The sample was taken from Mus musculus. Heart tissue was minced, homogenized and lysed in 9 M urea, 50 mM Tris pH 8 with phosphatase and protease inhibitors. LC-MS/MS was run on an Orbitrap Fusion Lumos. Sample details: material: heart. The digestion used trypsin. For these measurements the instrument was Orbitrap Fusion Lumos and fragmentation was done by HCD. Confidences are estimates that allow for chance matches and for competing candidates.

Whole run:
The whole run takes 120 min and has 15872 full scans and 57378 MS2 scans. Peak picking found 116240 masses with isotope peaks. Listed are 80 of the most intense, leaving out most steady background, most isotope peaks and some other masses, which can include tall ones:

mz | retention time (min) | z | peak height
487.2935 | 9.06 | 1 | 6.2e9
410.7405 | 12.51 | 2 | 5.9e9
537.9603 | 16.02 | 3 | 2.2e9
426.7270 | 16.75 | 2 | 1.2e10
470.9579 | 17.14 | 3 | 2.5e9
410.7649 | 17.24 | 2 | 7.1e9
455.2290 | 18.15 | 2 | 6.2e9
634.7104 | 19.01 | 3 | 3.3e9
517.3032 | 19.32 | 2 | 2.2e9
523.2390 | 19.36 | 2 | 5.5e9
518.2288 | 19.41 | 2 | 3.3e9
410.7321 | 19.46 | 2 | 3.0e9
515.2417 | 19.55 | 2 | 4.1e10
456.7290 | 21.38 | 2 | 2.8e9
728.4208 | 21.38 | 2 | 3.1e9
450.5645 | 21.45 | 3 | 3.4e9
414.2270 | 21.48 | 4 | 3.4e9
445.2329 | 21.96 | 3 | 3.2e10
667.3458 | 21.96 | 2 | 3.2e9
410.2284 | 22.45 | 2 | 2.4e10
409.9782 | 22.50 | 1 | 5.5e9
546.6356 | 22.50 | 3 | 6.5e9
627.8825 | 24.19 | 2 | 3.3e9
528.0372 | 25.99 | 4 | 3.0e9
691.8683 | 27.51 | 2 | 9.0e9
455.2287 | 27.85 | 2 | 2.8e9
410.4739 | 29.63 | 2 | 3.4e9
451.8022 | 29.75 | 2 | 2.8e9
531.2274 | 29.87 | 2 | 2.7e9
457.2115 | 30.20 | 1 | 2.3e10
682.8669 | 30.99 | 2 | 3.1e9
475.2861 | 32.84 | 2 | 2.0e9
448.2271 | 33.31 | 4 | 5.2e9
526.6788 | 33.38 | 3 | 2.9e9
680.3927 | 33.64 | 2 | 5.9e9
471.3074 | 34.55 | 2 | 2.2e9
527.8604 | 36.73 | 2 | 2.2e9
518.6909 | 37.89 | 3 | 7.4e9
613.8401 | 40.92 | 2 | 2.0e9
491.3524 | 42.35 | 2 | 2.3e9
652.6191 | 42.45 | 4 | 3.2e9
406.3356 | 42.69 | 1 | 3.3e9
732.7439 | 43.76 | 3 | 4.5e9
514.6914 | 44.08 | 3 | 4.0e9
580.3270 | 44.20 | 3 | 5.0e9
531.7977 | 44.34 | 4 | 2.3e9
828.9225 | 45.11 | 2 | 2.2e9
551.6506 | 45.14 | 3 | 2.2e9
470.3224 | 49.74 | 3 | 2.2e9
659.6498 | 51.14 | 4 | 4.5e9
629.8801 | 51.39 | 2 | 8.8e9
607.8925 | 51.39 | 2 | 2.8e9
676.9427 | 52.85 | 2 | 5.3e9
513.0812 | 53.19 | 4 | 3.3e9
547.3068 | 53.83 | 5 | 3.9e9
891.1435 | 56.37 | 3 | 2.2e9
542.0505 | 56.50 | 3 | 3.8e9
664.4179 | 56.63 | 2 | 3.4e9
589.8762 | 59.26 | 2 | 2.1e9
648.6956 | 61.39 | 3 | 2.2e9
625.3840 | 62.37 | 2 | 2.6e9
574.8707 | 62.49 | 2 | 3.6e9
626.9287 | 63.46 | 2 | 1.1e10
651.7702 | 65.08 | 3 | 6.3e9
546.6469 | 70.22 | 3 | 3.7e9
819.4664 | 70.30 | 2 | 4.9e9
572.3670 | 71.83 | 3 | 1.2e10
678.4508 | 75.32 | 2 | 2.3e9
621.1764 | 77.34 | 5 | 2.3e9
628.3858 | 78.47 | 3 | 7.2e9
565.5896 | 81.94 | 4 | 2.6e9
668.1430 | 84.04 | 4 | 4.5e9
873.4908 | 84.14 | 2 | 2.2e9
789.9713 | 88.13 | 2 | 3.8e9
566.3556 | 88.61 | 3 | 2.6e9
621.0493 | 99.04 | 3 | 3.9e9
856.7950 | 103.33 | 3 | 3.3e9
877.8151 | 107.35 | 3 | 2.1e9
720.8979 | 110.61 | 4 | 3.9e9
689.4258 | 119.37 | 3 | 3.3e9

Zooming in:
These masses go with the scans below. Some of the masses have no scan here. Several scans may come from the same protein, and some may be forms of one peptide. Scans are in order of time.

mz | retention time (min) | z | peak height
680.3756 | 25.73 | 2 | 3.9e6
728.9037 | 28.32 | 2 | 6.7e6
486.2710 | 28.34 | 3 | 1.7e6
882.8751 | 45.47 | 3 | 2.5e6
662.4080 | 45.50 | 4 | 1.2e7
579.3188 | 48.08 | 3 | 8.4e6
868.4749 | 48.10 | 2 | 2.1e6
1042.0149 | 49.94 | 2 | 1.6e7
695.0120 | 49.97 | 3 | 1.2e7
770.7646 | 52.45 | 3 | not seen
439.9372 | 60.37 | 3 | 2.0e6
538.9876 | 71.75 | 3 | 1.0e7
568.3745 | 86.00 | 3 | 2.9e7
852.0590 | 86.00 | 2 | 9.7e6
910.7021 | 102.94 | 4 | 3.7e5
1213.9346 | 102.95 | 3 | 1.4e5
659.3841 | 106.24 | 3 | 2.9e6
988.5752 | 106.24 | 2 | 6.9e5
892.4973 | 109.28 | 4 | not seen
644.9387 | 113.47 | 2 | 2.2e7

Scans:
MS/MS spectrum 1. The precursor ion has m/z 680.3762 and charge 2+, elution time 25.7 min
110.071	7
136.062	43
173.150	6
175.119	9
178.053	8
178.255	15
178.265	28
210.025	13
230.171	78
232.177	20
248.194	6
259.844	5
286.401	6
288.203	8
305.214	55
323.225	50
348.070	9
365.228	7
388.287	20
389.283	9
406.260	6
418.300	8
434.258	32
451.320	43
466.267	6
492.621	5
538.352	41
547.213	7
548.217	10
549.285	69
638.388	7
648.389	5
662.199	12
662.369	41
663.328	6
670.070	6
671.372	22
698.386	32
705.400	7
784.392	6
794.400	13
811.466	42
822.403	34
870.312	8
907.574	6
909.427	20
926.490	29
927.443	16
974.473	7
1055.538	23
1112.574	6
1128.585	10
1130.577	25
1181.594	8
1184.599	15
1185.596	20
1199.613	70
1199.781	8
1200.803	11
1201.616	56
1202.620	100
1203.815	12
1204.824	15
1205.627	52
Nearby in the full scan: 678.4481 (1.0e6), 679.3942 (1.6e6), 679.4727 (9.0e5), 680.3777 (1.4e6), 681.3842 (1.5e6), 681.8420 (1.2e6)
Fragment assignments:
451.320 y1 +K[TMTpro]
538.352 y2 +S
811.466 y5 +AMA
926.490 y6 +D
434.258 b1 +[TMTpro]-E
549.285 b2 +D
822.403 b5 +AMA
909.427 b6 +S
406.260 a1
794.400 a5
671.372 p-H2O²⁺
305.214 cleaved tag
Likeliest peptide: [TMTpro]-EDAMASK[TMTpro]
Est. probability: 80%
Protein: Sphingomyelin phosphodiesterase 5 (Smpd5, D6MZJ6), if the peptide is right

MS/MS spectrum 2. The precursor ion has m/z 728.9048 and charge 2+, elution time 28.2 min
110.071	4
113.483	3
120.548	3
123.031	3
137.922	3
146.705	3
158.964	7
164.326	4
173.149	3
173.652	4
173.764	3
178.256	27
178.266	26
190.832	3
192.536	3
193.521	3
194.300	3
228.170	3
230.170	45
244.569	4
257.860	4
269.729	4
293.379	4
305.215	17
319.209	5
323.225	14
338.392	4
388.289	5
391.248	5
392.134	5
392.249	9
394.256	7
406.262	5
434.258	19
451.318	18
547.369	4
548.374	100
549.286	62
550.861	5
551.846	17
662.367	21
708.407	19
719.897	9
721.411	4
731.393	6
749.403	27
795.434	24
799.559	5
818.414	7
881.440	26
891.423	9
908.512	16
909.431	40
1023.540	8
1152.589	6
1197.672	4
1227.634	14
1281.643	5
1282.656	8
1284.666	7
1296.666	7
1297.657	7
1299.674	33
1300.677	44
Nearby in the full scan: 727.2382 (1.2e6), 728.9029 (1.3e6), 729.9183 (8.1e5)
Fragment assignments:
451.318 y1 +K[TMTpro]
548.374 y2 +P
708.407 y3 +C[Carbamidomethyl]
795.434 y4 +S
908.512 y5 +L
1023.540 y6 +D
434.258 b1 +[TMTpro]-E
549.286 b2 +D
662.367 b3 +L
749.403 b4 +S
909.431 b5 +C[Carbamidomethyl]
731.393 b4-H2O
891.423 b5-H2O
406.262 a1
881.440 a5
719.897 p-H2O²⁺
305.215 cleaved tag
Likeliest peptide: [TMTpro]-EDLSC[Carbamidomethyl]PK[TMTpro]
Est. probability: 99%
Protein: Complement C4-B (C4b, P01029) (or a close relative)

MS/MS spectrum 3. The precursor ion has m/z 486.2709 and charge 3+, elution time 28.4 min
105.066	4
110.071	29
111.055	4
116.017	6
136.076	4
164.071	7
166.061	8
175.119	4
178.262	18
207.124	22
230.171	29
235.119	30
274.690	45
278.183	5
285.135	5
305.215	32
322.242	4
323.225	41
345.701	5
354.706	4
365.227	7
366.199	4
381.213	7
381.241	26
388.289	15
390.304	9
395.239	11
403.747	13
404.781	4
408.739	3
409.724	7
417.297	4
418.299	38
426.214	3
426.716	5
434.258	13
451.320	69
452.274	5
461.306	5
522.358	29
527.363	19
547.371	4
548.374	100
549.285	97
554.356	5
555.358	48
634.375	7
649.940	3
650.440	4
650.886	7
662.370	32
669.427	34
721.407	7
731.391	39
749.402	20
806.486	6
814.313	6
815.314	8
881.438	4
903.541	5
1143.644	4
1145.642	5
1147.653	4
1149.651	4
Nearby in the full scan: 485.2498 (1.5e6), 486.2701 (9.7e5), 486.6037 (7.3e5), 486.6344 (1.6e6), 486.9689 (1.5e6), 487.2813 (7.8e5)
The same neutral mass as scan 2, in a different charge state and at about the same time. Recurring here: that scan's b1, b2, b3, b4, y1 and y2.
Fragment assignments:
451.320 y1 +K[TMTpro]
548.374 y2 +P
274.690 y2²⁺
354.706 y3²⁺ +C[Carbamidomethyl]
434.258 b1 +[TMTpro]-E
549.285 b2 +D
662.370 b3 +L
749.402 b4 +S
731.391 b4-H2O
634.375 a3
721.407 a4
305.215 cleaved tag
Likeliest peptide: [TMTpro]-EDLSC[Carbamidomethyl]PK[TMTpro]
Est. probability: 99%
Protein: Complement C4-B (C4b, P01029) (or a close relative)

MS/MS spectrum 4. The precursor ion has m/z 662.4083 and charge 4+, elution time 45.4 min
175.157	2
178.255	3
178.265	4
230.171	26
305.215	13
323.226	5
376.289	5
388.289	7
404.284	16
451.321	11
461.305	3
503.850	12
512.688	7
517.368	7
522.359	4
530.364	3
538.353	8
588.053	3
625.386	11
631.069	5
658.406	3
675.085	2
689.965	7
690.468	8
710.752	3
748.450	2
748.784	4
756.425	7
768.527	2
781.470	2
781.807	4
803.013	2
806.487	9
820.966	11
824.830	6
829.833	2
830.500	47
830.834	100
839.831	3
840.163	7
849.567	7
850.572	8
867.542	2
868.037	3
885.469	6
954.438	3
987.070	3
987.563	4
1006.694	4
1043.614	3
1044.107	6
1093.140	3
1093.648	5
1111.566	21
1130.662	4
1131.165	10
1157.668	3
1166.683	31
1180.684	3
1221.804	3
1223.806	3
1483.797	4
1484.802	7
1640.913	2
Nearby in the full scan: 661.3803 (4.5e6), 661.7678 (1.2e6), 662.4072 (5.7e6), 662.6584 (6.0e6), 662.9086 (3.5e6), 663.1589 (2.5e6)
Fragment assignments:
451.321 y1 +K[TMTpro]
538.353 y2 +S
625.386 y3 +S
756.425 y4 +M
885.469 y5 +E
1111.566 y7 +PE
1640.913 y9 +PK[TMTpro]
820.966 y9²⁺
710.752 y11³⁺ +GK[TMTpro]
748.450 y12³⁺ +L
404.284 b1 +[TMTpro]-V
517.368 b2 +L
1006.694 b4 +GK[TMTpro]
503.850 b4²⁺
768.527 b6²⁺ +PK[TMTpro]
512.688 b6³⁺
588.053 b8³⁺ +PE
631.069 b9³⁺ +E
376.289 a1
305.215 cleaved tag
748.784 y12³⁺ iso1
Likeliest peptide: [TMTpro]-VLGK[TMTpro]PK[TMTpro]PEEMSSK[TMTpro]
Est. probability: 99%
Protein: Myosin light chain 4 (Myl4, P09541)

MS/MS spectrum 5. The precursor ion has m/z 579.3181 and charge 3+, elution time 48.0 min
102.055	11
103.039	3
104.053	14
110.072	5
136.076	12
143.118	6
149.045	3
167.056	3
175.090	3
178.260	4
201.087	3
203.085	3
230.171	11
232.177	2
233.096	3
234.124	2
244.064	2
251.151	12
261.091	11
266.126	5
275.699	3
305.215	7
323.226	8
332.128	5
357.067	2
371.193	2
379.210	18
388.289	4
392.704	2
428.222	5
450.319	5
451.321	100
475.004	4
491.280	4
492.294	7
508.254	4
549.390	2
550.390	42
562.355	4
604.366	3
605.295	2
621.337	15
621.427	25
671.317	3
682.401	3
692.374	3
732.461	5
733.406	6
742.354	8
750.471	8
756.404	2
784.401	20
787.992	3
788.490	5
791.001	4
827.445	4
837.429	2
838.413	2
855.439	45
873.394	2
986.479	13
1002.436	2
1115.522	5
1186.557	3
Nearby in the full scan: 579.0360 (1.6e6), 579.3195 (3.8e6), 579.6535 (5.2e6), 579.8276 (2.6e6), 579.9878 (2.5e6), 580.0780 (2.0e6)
Fragment assignments:
451.321 y1 +K[TMTpro]
550.390 y2 +V
275.699 y2²⁺
621.427 y3 +A
750.471 y4 +E
251.151 b2 +IH
379.210 b3 +Q
492.294 b4 +I
621.337 b5 +E
784.401 b6 +Y
392.704 b6²⁺
855.439 b7 +A
428.222 b7²⁺
986.479 b8 +M
1115.522 b9 +E
1186.557 b10 +A
732.461 y4-H2O
837.429 b7-H2O
838.413 b7-NH3
756.404 a6
827.445 a7
175.090 internal-AM-CO
201.087 internal-EA
203.085 internal-AM
233.096 internal-ME-CO
261.091 internal-ME
266.126 internal-HQ
332.128 internal-AME
371.193 internal-QIE
508.254 internal-HQIE
102.055 imm. E
104.053 imm. M
110.072 imm. H
136.076 imm. Y
305.215 cleaved tag
Likeliest peptide: IHQIEYAMEAVK[TMTpro]
Est. probability: 99%
Protein: Proteasome subunit alpha type-1 (Psma1, Q9R1P4)

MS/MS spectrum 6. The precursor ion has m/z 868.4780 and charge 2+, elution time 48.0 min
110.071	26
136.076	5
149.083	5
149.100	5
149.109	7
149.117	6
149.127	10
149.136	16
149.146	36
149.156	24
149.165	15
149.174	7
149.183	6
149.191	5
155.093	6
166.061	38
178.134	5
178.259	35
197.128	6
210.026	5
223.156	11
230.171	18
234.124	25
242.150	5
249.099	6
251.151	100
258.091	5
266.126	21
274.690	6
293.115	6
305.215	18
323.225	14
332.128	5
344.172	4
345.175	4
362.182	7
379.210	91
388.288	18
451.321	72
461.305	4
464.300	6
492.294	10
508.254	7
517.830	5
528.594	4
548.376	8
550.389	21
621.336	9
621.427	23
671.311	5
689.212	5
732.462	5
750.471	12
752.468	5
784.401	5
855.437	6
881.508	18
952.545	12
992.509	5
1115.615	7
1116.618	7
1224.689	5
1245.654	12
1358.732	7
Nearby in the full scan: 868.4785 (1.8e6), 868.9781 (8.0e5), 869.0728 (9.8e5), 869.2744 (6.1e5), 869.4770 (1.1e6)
The same neutral mass as scan 5, at another charge and at about the same time. Shared peaks include scan 5's b4, b5, b6, b7, y1, y2, y3 and y4.
Fragment assignments:
451.321 y1 +K[TMTpro]
550.389 y2 +V
621.427 y3 +A
750.471 y4 +E
881.508 y5 +M
952.545 y6 +A
1115.615 y7 +Y
251.151 b2 +IH
379.210 b3 +Q
492.294 b4 +I
621.336 b5 +E
784.401 b6 +Y
855.437 b7 +A
732.462 y4-H2O
362.182 b3-NH3
223.156 a2
464.300 a4
242.150 internal-QI
266.126 internal-HQ
293.115 internal-EY
332.128 internal-AME
508.254 internal-HQIE
110.071 imm. H
136.076 imm. Y
305.215 cleaved tag
1116.618 y7 iso1
Likeliest peptide: IHQIEYAMEAVK[TMTpro]
Est. probability: 99%
Protein: Proteasome subunit alpha type-1 (Psma1, Q9R1P4)

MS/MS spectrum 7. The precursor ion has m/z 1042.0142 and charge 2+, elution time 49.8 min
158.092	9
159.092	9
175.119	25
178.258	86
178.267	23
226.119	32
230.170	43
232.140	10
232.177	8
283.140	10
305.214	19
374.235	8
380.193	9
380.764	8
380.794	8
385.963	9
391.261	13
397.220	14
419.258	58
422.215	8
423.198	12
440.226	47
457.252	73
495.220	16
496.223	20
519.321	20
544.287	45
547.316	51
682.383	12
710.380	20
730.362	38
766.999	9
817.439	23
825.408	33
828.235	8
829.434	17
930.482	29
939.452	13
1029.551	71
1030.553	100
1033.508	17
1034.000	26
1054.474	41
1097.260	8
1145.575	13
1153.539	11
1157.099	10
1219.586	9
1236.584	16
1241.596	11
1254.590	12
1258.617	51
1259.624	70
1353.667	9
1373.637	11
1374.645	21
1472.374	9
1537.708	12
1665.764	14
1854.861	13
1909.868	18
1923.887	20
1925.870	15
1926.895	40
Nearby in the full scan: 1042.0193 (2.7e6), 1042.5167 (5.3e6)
Fragment assignments:
175.119 y1 +R
232.140 y2 +G
457.252 y4 +PQ
544.287 y5 +S
730.362 y6 +W
829.434 y7 +V
930.482 y8 +T
1029.551 y9 +V
1258.617 y11 +ND
1373.637 y12 +D
419.258 b1 +[TMTpro]-N
547.316 b2 +Q
710.380 b3 +Y
825.408 b4 +D
939.452 b5 +N
1054.474 b6 +D
1153.539 b7 +V
1254.590 b8 +T
1353.667 b9 +V
158.092 y1-NH3
440.226 y4-NH3
1241.596 y11-NH3
1236.584 b8-H2O
391.261 a1
519.321 a2
682.383 a3
1033.508 p-NH3²⁺
226.119 internal-PQ
283.140 internal-PQG
159.092 imm. W
305.214 cleaved tag
1034.000 p-NH3²⁺ iso1
1259.624 y11 iso1
Likeliest peptide: [TMTpro]-NQYDNDVTVWSPQGR
Est. probability: 99%
Protein: Proteasome subunit alpha type-1 (Psma1, Q9R1P4)

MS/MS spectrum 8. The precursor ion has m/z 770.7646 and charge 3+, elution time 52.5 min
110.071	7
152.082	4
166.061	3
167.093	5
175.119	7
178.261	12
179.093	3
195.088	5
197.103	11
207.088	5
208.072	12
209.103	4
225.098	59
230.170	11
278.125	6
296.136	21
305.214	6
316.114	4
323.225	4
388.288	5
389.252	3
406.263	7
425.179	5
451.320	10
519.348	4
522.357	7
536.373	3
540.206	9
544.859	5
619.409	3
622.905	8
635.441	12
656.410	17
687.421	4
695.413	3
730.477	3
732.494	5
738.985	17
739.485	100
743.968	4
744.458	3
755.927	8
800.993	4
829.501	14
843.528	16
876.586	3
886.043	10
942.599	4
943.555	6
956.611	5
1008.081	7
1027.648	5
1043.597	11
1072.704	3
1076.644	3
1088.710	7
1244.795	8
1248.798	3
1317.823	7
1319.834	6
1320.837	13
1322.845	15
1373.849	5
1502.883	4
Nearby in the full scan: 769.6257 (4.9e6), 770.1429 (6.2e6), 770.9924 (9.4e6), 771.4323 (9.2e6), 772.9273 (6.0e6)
Fragment assignments:
175.119 y1 +R
389.252 y3 +LT
656.410 y6 +PAV
1088.710 y7 +K[TMTpro]
544.859 y7²⁺
1244.795 y9 +GV
622.905 y9²⁺
1373.849 y10 +E
687.421 y10²⁺
743.968 y11²⁺ +L
800.993 y12²⁺ +N
829.501 y13²⁺ +G
886.043 y14²⁺ +L
943.555 y15²⁺ +D
1008.081 y16²⁺ +E
1043.597 y17²⁺ +A
225.098 b2 +SH
296.136 b3 +A
425.179 b4 +E
540.206 b5 +D
207.088 b2-H2O
278.125 b3-H2O
197.103 a2
209.103 internal-HA
316.114 internal-AED
110.071 imm. H
305.214 cleaved tag
Likeliest peptide: SHAEDLGNLEGVK[TMTpro]PAVLTR
Est. probability: 99%
Protein: Band 3 anion transport protein (Slc4a1, P04919)

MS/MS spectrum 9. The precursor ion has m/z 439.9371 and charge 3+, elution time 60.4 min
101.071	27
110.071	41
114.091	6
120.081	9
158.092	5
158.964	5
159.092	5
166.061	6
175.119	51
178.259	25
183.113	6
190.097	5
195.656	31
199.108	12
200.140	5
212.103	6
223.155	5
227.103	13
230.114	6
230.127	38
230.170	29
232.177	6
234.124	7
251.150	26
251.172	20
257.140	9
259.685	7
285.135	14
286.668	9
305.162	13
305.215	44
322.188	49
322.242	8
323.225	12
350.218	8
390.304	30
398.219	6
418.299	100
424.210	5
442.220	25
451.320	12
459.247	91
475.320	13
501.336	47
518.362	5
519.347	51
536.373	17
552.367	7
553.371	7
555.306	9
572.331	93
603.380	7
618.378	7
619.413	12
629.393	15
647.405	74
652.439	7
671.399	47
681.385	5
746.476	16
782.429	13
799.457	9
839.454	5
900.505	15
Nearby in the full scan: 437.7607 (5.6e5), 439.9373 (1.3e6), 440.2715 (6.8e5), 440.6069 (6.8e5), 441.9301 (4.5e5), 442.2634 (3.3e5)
Fragment assignments:
175.119 y1 +R
322.188 y2 +F
459.247 y3 +H
230.127 y3²⁺
572.331 y4 +L
286.668 y4²⁺
671.399 y5 +V
799.457 y6 +Q
900.505 y7 +T
418.299 b1 +[TMTpro]-I
519.347 b2 +T
647.405 b3 +Q
746.476 b4 +V
158.092 y1-NH3
305.162 y2-NH3
442.220 y3-NH3
555.306 y4-NH3
782.429 y6-NH3
501.336 b2-H2O
629.393 b3-H2O
390.304 a1
619.413 a3
212.103 internal-TQ-H2O
223.155 internal-LH-CO
230.114 internal-TQ
251.150 internal-LH
257.140 internal-HF-CO
285.135 internal-HF
350.218 internal-VLH
398.219 internal-LHF
101.071 imm. Q
110.071 imm. H
120.081 imm. F
305.215 cleaved tag
Likeliest peptide: [TMTpro]-ITQVLHFR
Est. probability: 99%
Protein: Complement C4-B (C4b, P01029) (or a close relative)

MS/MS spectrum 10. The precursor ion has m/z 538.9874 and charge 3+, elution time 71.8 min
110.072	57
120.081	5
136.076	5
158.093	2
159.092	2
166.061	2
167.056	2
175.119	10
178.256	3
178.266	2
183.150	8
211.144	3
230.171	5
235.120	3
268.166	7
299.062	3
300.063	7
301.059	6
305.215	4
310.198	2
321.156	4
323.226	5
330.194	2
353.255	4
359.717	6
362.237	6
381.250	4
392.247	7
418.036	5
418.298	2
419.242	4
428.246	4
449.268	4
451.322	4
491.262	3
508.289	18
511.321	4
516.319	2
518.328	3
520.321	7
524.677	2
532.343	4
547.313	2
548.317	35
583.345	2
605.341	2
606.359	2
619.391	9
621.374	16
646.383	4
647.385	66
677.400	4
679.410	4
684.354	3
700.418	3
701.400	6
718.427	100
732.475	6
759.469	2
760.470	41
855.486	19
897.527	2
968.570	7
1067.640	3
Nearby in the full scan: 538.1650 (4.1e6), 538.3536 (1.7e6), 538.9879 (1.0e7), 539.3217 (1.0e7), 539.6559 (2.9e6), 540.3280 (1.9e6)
Fragment assignments:
175.119 y1 +R
508.289 y4 +GLY
621.374 y5 +L
718.427 y6 +P
359.717 y6²⁺
855.486 y7 +H
428.246 y7²⁺
968.570 y8 +I
1067.640 y9 +V
362.237 b1 +[TMTpro]-G
548.317 b2 +W
647.385 b3 +V
760.470 b4 +I
897.527 b5 +H
449.268 b5²⁺
158.093 y1-NH3
321.156 y2-NH3
491.262 y4-NH3
701.400 y6-NH3
520.321 a2
619.391 a3
732.475 a4
183.150 internal-PL-CO
211.144 internal-PL
235.120 internal-HP
268.166 internal-PLG
381.250 internal-PLGL
110.072 imm. H
136.076 imm. Y
159.092 imm. W
305.215 cleaved tag
Likeliest peptide: [TMTpro]-GWVIHPLGLYR
Est. probability: 99%
Protein: Band 3 anion transport protein (Slc4a1, P04919)

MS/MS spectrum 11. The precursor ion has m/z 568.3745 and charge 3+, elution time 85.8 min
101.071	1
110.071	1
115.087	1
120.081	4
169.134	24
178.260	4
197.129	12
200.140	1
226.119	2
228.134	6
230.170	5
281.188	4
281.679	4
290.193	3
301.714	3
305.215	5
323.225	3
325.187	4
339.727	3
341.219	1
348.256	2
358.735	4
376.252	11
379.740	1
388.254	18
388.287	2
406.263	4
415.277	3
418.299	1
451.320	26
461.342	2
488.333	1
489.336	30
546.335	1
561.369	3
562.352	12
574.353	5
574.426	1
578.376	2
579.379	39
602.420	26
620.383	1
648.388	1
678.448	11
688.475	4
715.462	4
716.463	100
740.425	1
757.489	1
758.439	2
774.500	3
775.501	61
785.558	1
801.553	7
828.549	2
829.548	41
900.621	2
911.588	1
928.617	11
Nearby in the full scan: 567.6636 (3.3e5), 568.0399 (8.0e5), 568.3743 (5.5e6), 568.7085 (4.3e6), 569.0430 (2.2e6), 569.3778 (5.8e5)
Fragment assignments:
451.320 y1 +K[TMTpro]
579.379 y2 +Q
290.193 y2²⁺
678.448 y3 +V
339.727 y3²⁺
775.501 y4 +P
388.254 y4²⁺
376.252 b1 +[TMTpro]-A
489.336 b2 +L
602.420 b3 +L
716.463 b4 +N
829.548 b5 +L
928.617 b6 +V
561.369 y2-H2O
562.352 y2-NH3
281.679 y2-NH3²⁺
757.489 y4-H2O
379.740 y4-NH3²⁺
911.588 b6-NH3
348.256 a1
461.342 a2
574.426 a3
801.553 a5
900.621 a6
169.134 internal-VP-CO
197.129 internal-VP
200.140 internal-LN-CO
228.134 internal-LN
325.187 internal-PVQ
341.219 internal-LLN
101.071 imm. Q
305.215 cleaved tag
Likeliest peptide: [TMTpro]-ALLNLVPVQK[TMTpro]
Est. probability: 99%
Protein: Band 3 anion transport protein (Slc4a1, P04919)

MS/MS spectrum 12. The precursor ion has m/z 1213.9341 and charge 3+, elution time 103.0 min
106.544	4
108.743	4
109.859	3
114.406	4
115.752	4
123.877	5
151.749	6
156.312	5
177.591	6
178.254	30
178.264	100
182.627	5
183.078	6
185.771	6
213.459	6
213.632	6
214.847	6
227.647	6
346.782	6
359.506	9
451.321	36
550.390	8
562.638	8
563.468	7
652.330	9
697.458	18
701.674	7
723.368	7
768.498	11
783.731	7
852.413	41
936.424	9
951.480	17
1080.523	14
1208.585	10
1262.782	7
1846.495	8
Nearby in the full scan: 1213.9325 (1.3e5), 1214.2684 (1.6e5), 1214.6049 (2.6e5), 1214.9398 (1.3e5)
Fragment assignments:
451.321 y1 +K[TMTpro]
550.390 y2 +V
697.458 y3 +F
768.498 y4 +A
652.330 b3 +[TMTpro]-MSE
723.368 b4 +A
852.413 b5 +E
951.480 b6 +V
1080.523 b7 +E
1208.585 b8 +Q
Likeliest peptide: [TMTpro]-MSEAEVEQLLSGQEDANGC[Carbamidomethyl]INYEAFVK[TMTpro]
Est. probability: 90%
Protein: Myosin light chain 4 (Myl4, P09541)

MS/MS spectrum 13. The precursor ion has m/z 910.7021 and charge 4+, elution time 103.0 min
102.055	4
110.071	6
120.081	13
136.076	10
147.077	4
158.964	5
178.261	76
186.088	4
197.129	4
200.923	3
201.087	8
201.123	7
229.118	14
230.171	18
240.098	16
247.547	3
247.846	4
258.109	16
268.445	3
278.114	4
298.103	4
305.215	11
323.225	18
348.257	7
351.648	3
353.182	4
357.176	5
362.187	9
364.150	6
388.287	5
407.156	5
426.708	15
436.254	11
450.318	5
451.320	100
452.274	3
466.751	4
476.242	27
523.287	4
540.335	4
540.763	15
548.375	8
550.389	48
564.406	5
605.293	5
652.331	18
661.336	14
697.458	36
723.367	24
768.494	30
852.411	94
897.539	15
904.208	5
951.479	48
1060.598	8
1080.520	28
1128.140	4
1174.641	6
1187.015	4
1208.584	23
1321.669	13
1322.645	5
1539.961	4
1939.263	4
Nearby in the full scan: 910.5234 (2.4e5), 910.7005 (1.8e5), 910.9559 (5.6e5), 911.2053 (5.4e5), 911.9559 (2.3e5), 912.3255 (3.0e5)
The same neutral mass as scan 12, in a different charge state and at about the same time. Recurring here: that scan's b5, b6, b7, b8, y1, y2, y3 and y4.
Fragment assignments:
451.320 y1 +K[TMTpro]
550.389 y2 +V
697.458 y3 +F
768.494 y4 +A
897.539 y5 +E
1060.598 y6 +Y
1174.641 y7 +N
436.254 b1 +[TMTpro]-M
523.287 b2 +S
652.331 b3 +E
723.367 b4 +A
852.411 b5 +E
951.479 b6 +V
1080.520 b7 +E
1208.584 b8 +Q
1321.669 b9 +L
186.088 internal-GQ
201.087 internal-EA
201.123 internal-LS
229.118 internal-EV
240.098 internal-EQ-H2O
258.109 internal-EQ
278.114 internal-NY
357.176 internal-VEQ
364.150 internal-YEA
407.156 internal-NYE
102.055 imm. E
120.081 imm. F
136.076 imm. Y
305.215 cleaved tag
Likeliest peptide: [TMTpro]-MSEAEVEQLLSGQEDANGC[Carbamidomethyl]INYEAFVK[TMTpro]
Est. probability: 99%
Protein: Myosin light chain 4 (Myl4, P09541)

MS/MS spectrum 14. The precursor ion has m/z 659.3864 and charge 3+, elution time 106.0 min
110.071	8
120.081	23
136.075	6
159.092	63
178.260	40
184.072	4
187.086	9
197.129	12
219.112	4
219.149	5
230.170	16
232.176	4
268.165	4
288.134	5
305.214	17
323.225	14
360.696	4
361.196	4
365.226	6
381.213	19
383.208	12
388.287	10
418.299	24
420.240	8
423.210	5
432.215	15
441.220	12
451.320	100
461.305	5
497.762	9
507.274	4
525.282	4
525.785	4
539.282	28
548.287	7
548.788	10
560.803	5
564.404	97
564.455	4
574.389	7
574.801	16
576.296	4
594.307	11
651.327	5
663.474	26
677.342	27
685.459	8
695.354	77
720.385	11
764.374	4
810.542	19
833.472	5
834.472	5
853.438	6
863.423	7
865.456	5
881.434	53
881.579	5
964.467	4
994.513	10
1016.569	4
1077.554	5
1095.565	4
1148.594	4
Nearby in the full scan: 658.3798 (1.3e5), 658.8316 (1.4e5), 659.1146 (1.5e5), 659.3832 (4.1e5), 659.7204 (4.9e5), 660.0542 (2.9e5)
Fragment assignments:
451.320 y1 +K[TMTpro]
564.404 y2 +L
663.474 y3 +V
810.542 y4 +F
881.579 y5 +A
420.240 b1 +[TMTpro]-D
507.274 b2 +S
594.307 b3 +S
695.354 b4 +T
881.434 b5 +W
994.513 b6 +L
1095.565 b7 +T
576.296 b3-H2O
677.342 b4-H2O
863.423 b5-H2O
1077.554 b7-H2O
1148.594 b8-H2O
853.438 a5
219.112 internal-AF
288.134 internal-TW
120.081 imm. F
159.092 imm. W
305.214 cleaved tag
Likeliest peptide: [TMTpro]-DSSTWLTAFVLK[TMTpro]
Est. probability: 99%
Protein: Complement C4-B (C4b, P01029) (or a close relative)

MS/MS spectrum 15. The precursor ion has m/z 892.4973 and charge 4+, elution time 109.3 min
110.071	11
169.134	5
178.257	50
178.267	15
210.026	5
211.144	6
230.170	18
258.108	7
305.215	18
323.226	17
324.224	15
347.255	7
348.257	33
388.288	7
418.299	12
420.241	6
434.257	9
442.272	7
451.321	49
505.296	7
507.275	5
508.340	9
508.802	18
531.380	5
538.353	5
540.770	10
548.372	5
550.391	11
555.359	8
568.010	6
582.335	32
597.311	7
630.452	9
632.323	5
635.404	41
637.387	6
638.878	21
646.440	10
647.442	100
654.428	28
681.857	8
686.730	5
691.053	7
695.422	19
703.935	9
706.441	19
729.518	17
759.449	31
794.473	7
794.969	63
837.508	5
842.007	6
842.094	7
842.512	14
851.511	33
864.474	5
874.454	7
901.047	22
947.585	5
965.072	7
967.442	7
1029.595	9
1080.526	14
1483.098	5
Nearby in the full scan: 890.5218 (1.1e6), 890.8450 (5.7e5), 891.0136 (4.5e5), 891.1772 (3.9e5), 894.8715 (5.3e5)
Fragment assignments:
451.321 y1 +K[TMTpro]
550.391 y2 +V
647.442 y3 +P
324.224 y3²⁺
947.585 y6 +SNV
442.272 b1 +[TMTpro]-H
555.359 b2 +L
654.428 b3 +V
508.802 b7²⁺
582.335 b8²⁺ +F
638.878 b9²⁺ +L
695.422 b10²⁺ +L
759.449 b11²⁺ +Q
794.969 b12²⁺ +A
851.511 b13²⁺ +L
568.010 b13³⁺
901.047 b14²⁺ +V
965.072 b15²⁺ +Q
1029.595 b16²⁺ +E
686.730 b16³⁺
842.512 b13-H2O²⁺
258.108 internal-QE
110.071 imm. H
305.215 cleaved tag
Likeliest peptide: [TMTpro]-HLVPGAHFLLQALVQEMSGSEASNVPVK[TMTpro]
Est. probability: 99%
Protein: Complement C4-B (C4b, P01029)

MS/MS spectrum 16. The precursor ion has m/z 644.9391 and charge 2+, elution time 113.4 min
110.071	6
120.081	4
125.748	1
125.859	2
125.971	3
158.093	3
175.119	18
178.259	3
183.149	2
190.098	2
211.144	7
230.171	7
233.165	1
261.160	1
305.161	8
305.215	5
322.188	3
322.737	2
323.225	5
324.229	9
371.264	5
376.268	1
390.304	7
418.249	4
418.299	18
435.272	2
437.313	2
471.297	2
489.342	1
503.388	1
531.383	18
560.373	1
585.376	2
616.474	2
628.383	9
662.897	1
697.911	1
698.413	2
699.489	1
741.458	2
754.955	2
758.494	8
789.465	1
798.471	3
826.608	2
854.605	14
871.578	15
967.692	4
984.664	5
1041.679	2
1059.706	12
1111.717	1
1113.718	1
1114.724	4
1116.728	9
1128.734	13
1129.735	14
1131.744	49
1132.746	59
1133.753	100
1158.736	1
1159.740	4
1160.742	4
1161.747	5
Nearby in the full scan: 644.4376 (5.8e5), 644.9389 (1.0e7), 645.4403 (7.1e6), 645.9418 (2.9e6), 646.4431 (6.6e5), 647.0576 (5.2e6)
Fragment assignments:
175.119 y1 +R
322.188 y2 +F
435.272 y3 +I
758.494 y6 +LPL
871.578 y7 +I
418.299 b1 +[TMTpro]-L
531.383 b2 +I
854.605 b5 +LPL
967.692 b6 +I
158.093 y1-NH3
305.161 y2-NH3
418.249 y3-NH3
628.383 y5-NH3
390.304 a1
503.388 a2
616.474 a3
826.608 a5
324.229 internal-ILP
437.313 internal-ILPL
471.297 internal-PLIF
120.081 imm. F
305.215 cleaved tag
Likeliest peptide: [TMTpro]-LILPLIFR
Est. probability: 99%
Protein: Band 3 anion transport protein (Slc4a1, P04919)

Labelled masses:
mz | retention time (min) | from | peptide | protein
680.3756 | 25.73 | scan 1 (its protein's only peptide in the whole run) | [TMTpro]-EDAMASK[TMTpro] (uncertain) | Smpd5, if the peptide is right (rests on one peptide)
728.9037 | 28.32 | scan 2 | [TMTpro]-EDLSC[Carbamidomethyl]PK[TMTpro] | C4b (or a close relative)
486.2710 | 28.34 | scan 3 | [TMTpro]-EDLSC[Carbamidomethyl]PK[TMTpro] | C4b (or a close relative)
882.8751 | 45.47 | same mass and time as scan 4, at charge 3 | [TMTpro]-VLGK[TMTpro]PK[TMTpro]PEEMSSK[TMTpro] | Myl4
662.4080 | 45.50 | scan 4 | [TMTpro]-VLGK[TMTpro]PK[TMTpro]PEEMSSK[TMTpro] | Myl4
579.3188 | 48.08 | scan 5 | IHQIEYAMEAVK[TMTpro] | Psma1
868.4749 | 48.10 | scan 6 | IHQIEYAMEAVK[TMTpro] | Psma1
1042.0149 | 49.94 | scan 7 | [TMTpro]-NQYDNDVTVWSPQGR | Psma1
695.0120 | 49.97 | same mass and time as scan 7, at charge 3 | [TMTpro]-NQYDNDVTVWSPQGR | Psma1
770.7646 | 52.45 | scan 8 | SHAEDLGNLEGVK[TMTpro]PAVLTR | Slc4a1
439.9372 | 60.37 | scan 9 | [TMTpro]-ITQVLHFR | C4b (or a close relative)
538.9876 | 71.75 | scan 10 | [TMTpro]-GWVIHPLGLYR | Slc4a1
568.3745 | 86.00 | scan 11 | [TMTpro]-ALLNLVPVQK[TMTpro] | Slc4a1
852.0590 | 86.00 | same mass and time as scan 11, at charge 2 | [TMTpro]-ALLNLVPVQK[TMTpro] | Slc4a1
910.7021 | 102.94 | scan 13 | [TMTpro]-MSEAEVEQLLSGQEDANGC[Carbamidomethyl]INYEAFVK[TMTpro] | Myl4
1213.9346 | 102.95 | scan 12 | [TMTpro]-MSEAEVEQLLSGQEDANGC[Carbamidomethyl]INYEAFVK[TMTpro] | Myl4
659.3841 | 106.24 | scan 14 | [TMTpro]-DSSTWLTAFVLK[TMTpro] | C4b (or a close relative)
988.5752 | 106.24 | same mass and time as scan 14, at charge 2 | [TMTpro]-DSSTWLTAFVLK[TMTpro] | C4b (or a close relative)
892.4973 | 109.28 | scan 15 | [TMTpro]-HLVPGAHFLLQALVQEMSGSEASNVPVK[TMTpro] | C4b
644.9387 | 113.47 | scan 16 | [TMTpro]-LILPLIFR | Slc4a1

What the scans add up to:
- Scans 2, 3, 9, 14 and 15: 4 peptides of Complement C4-B (C4b, P01029). These scans cover residues 375-402, 663-669, 1069-1080 and 1641-1648 of its 1738 residues. 3 of the peptides could also come from a close relative.
- Scans 4, 12 and 13: 2 peptides of Myosin light chain 4 (Myl4, P09541). These scans cover residues 93-105 and 162-188 of its 193 residues.
- Scans 5, 6 and 7: 2 peptides of Proteasome subunit alpha type-1 (Psma1, Q9R1P4). These scans cover residues 4-30 of its 263 residues.
- Scans 8, 10, 11 and 16: 4 peptides of Band 3 anion transport protein (Slc4a1, P04919). These scans cover residues 176-194, 344-353, 665-675 and 890-897 of its 929 residues.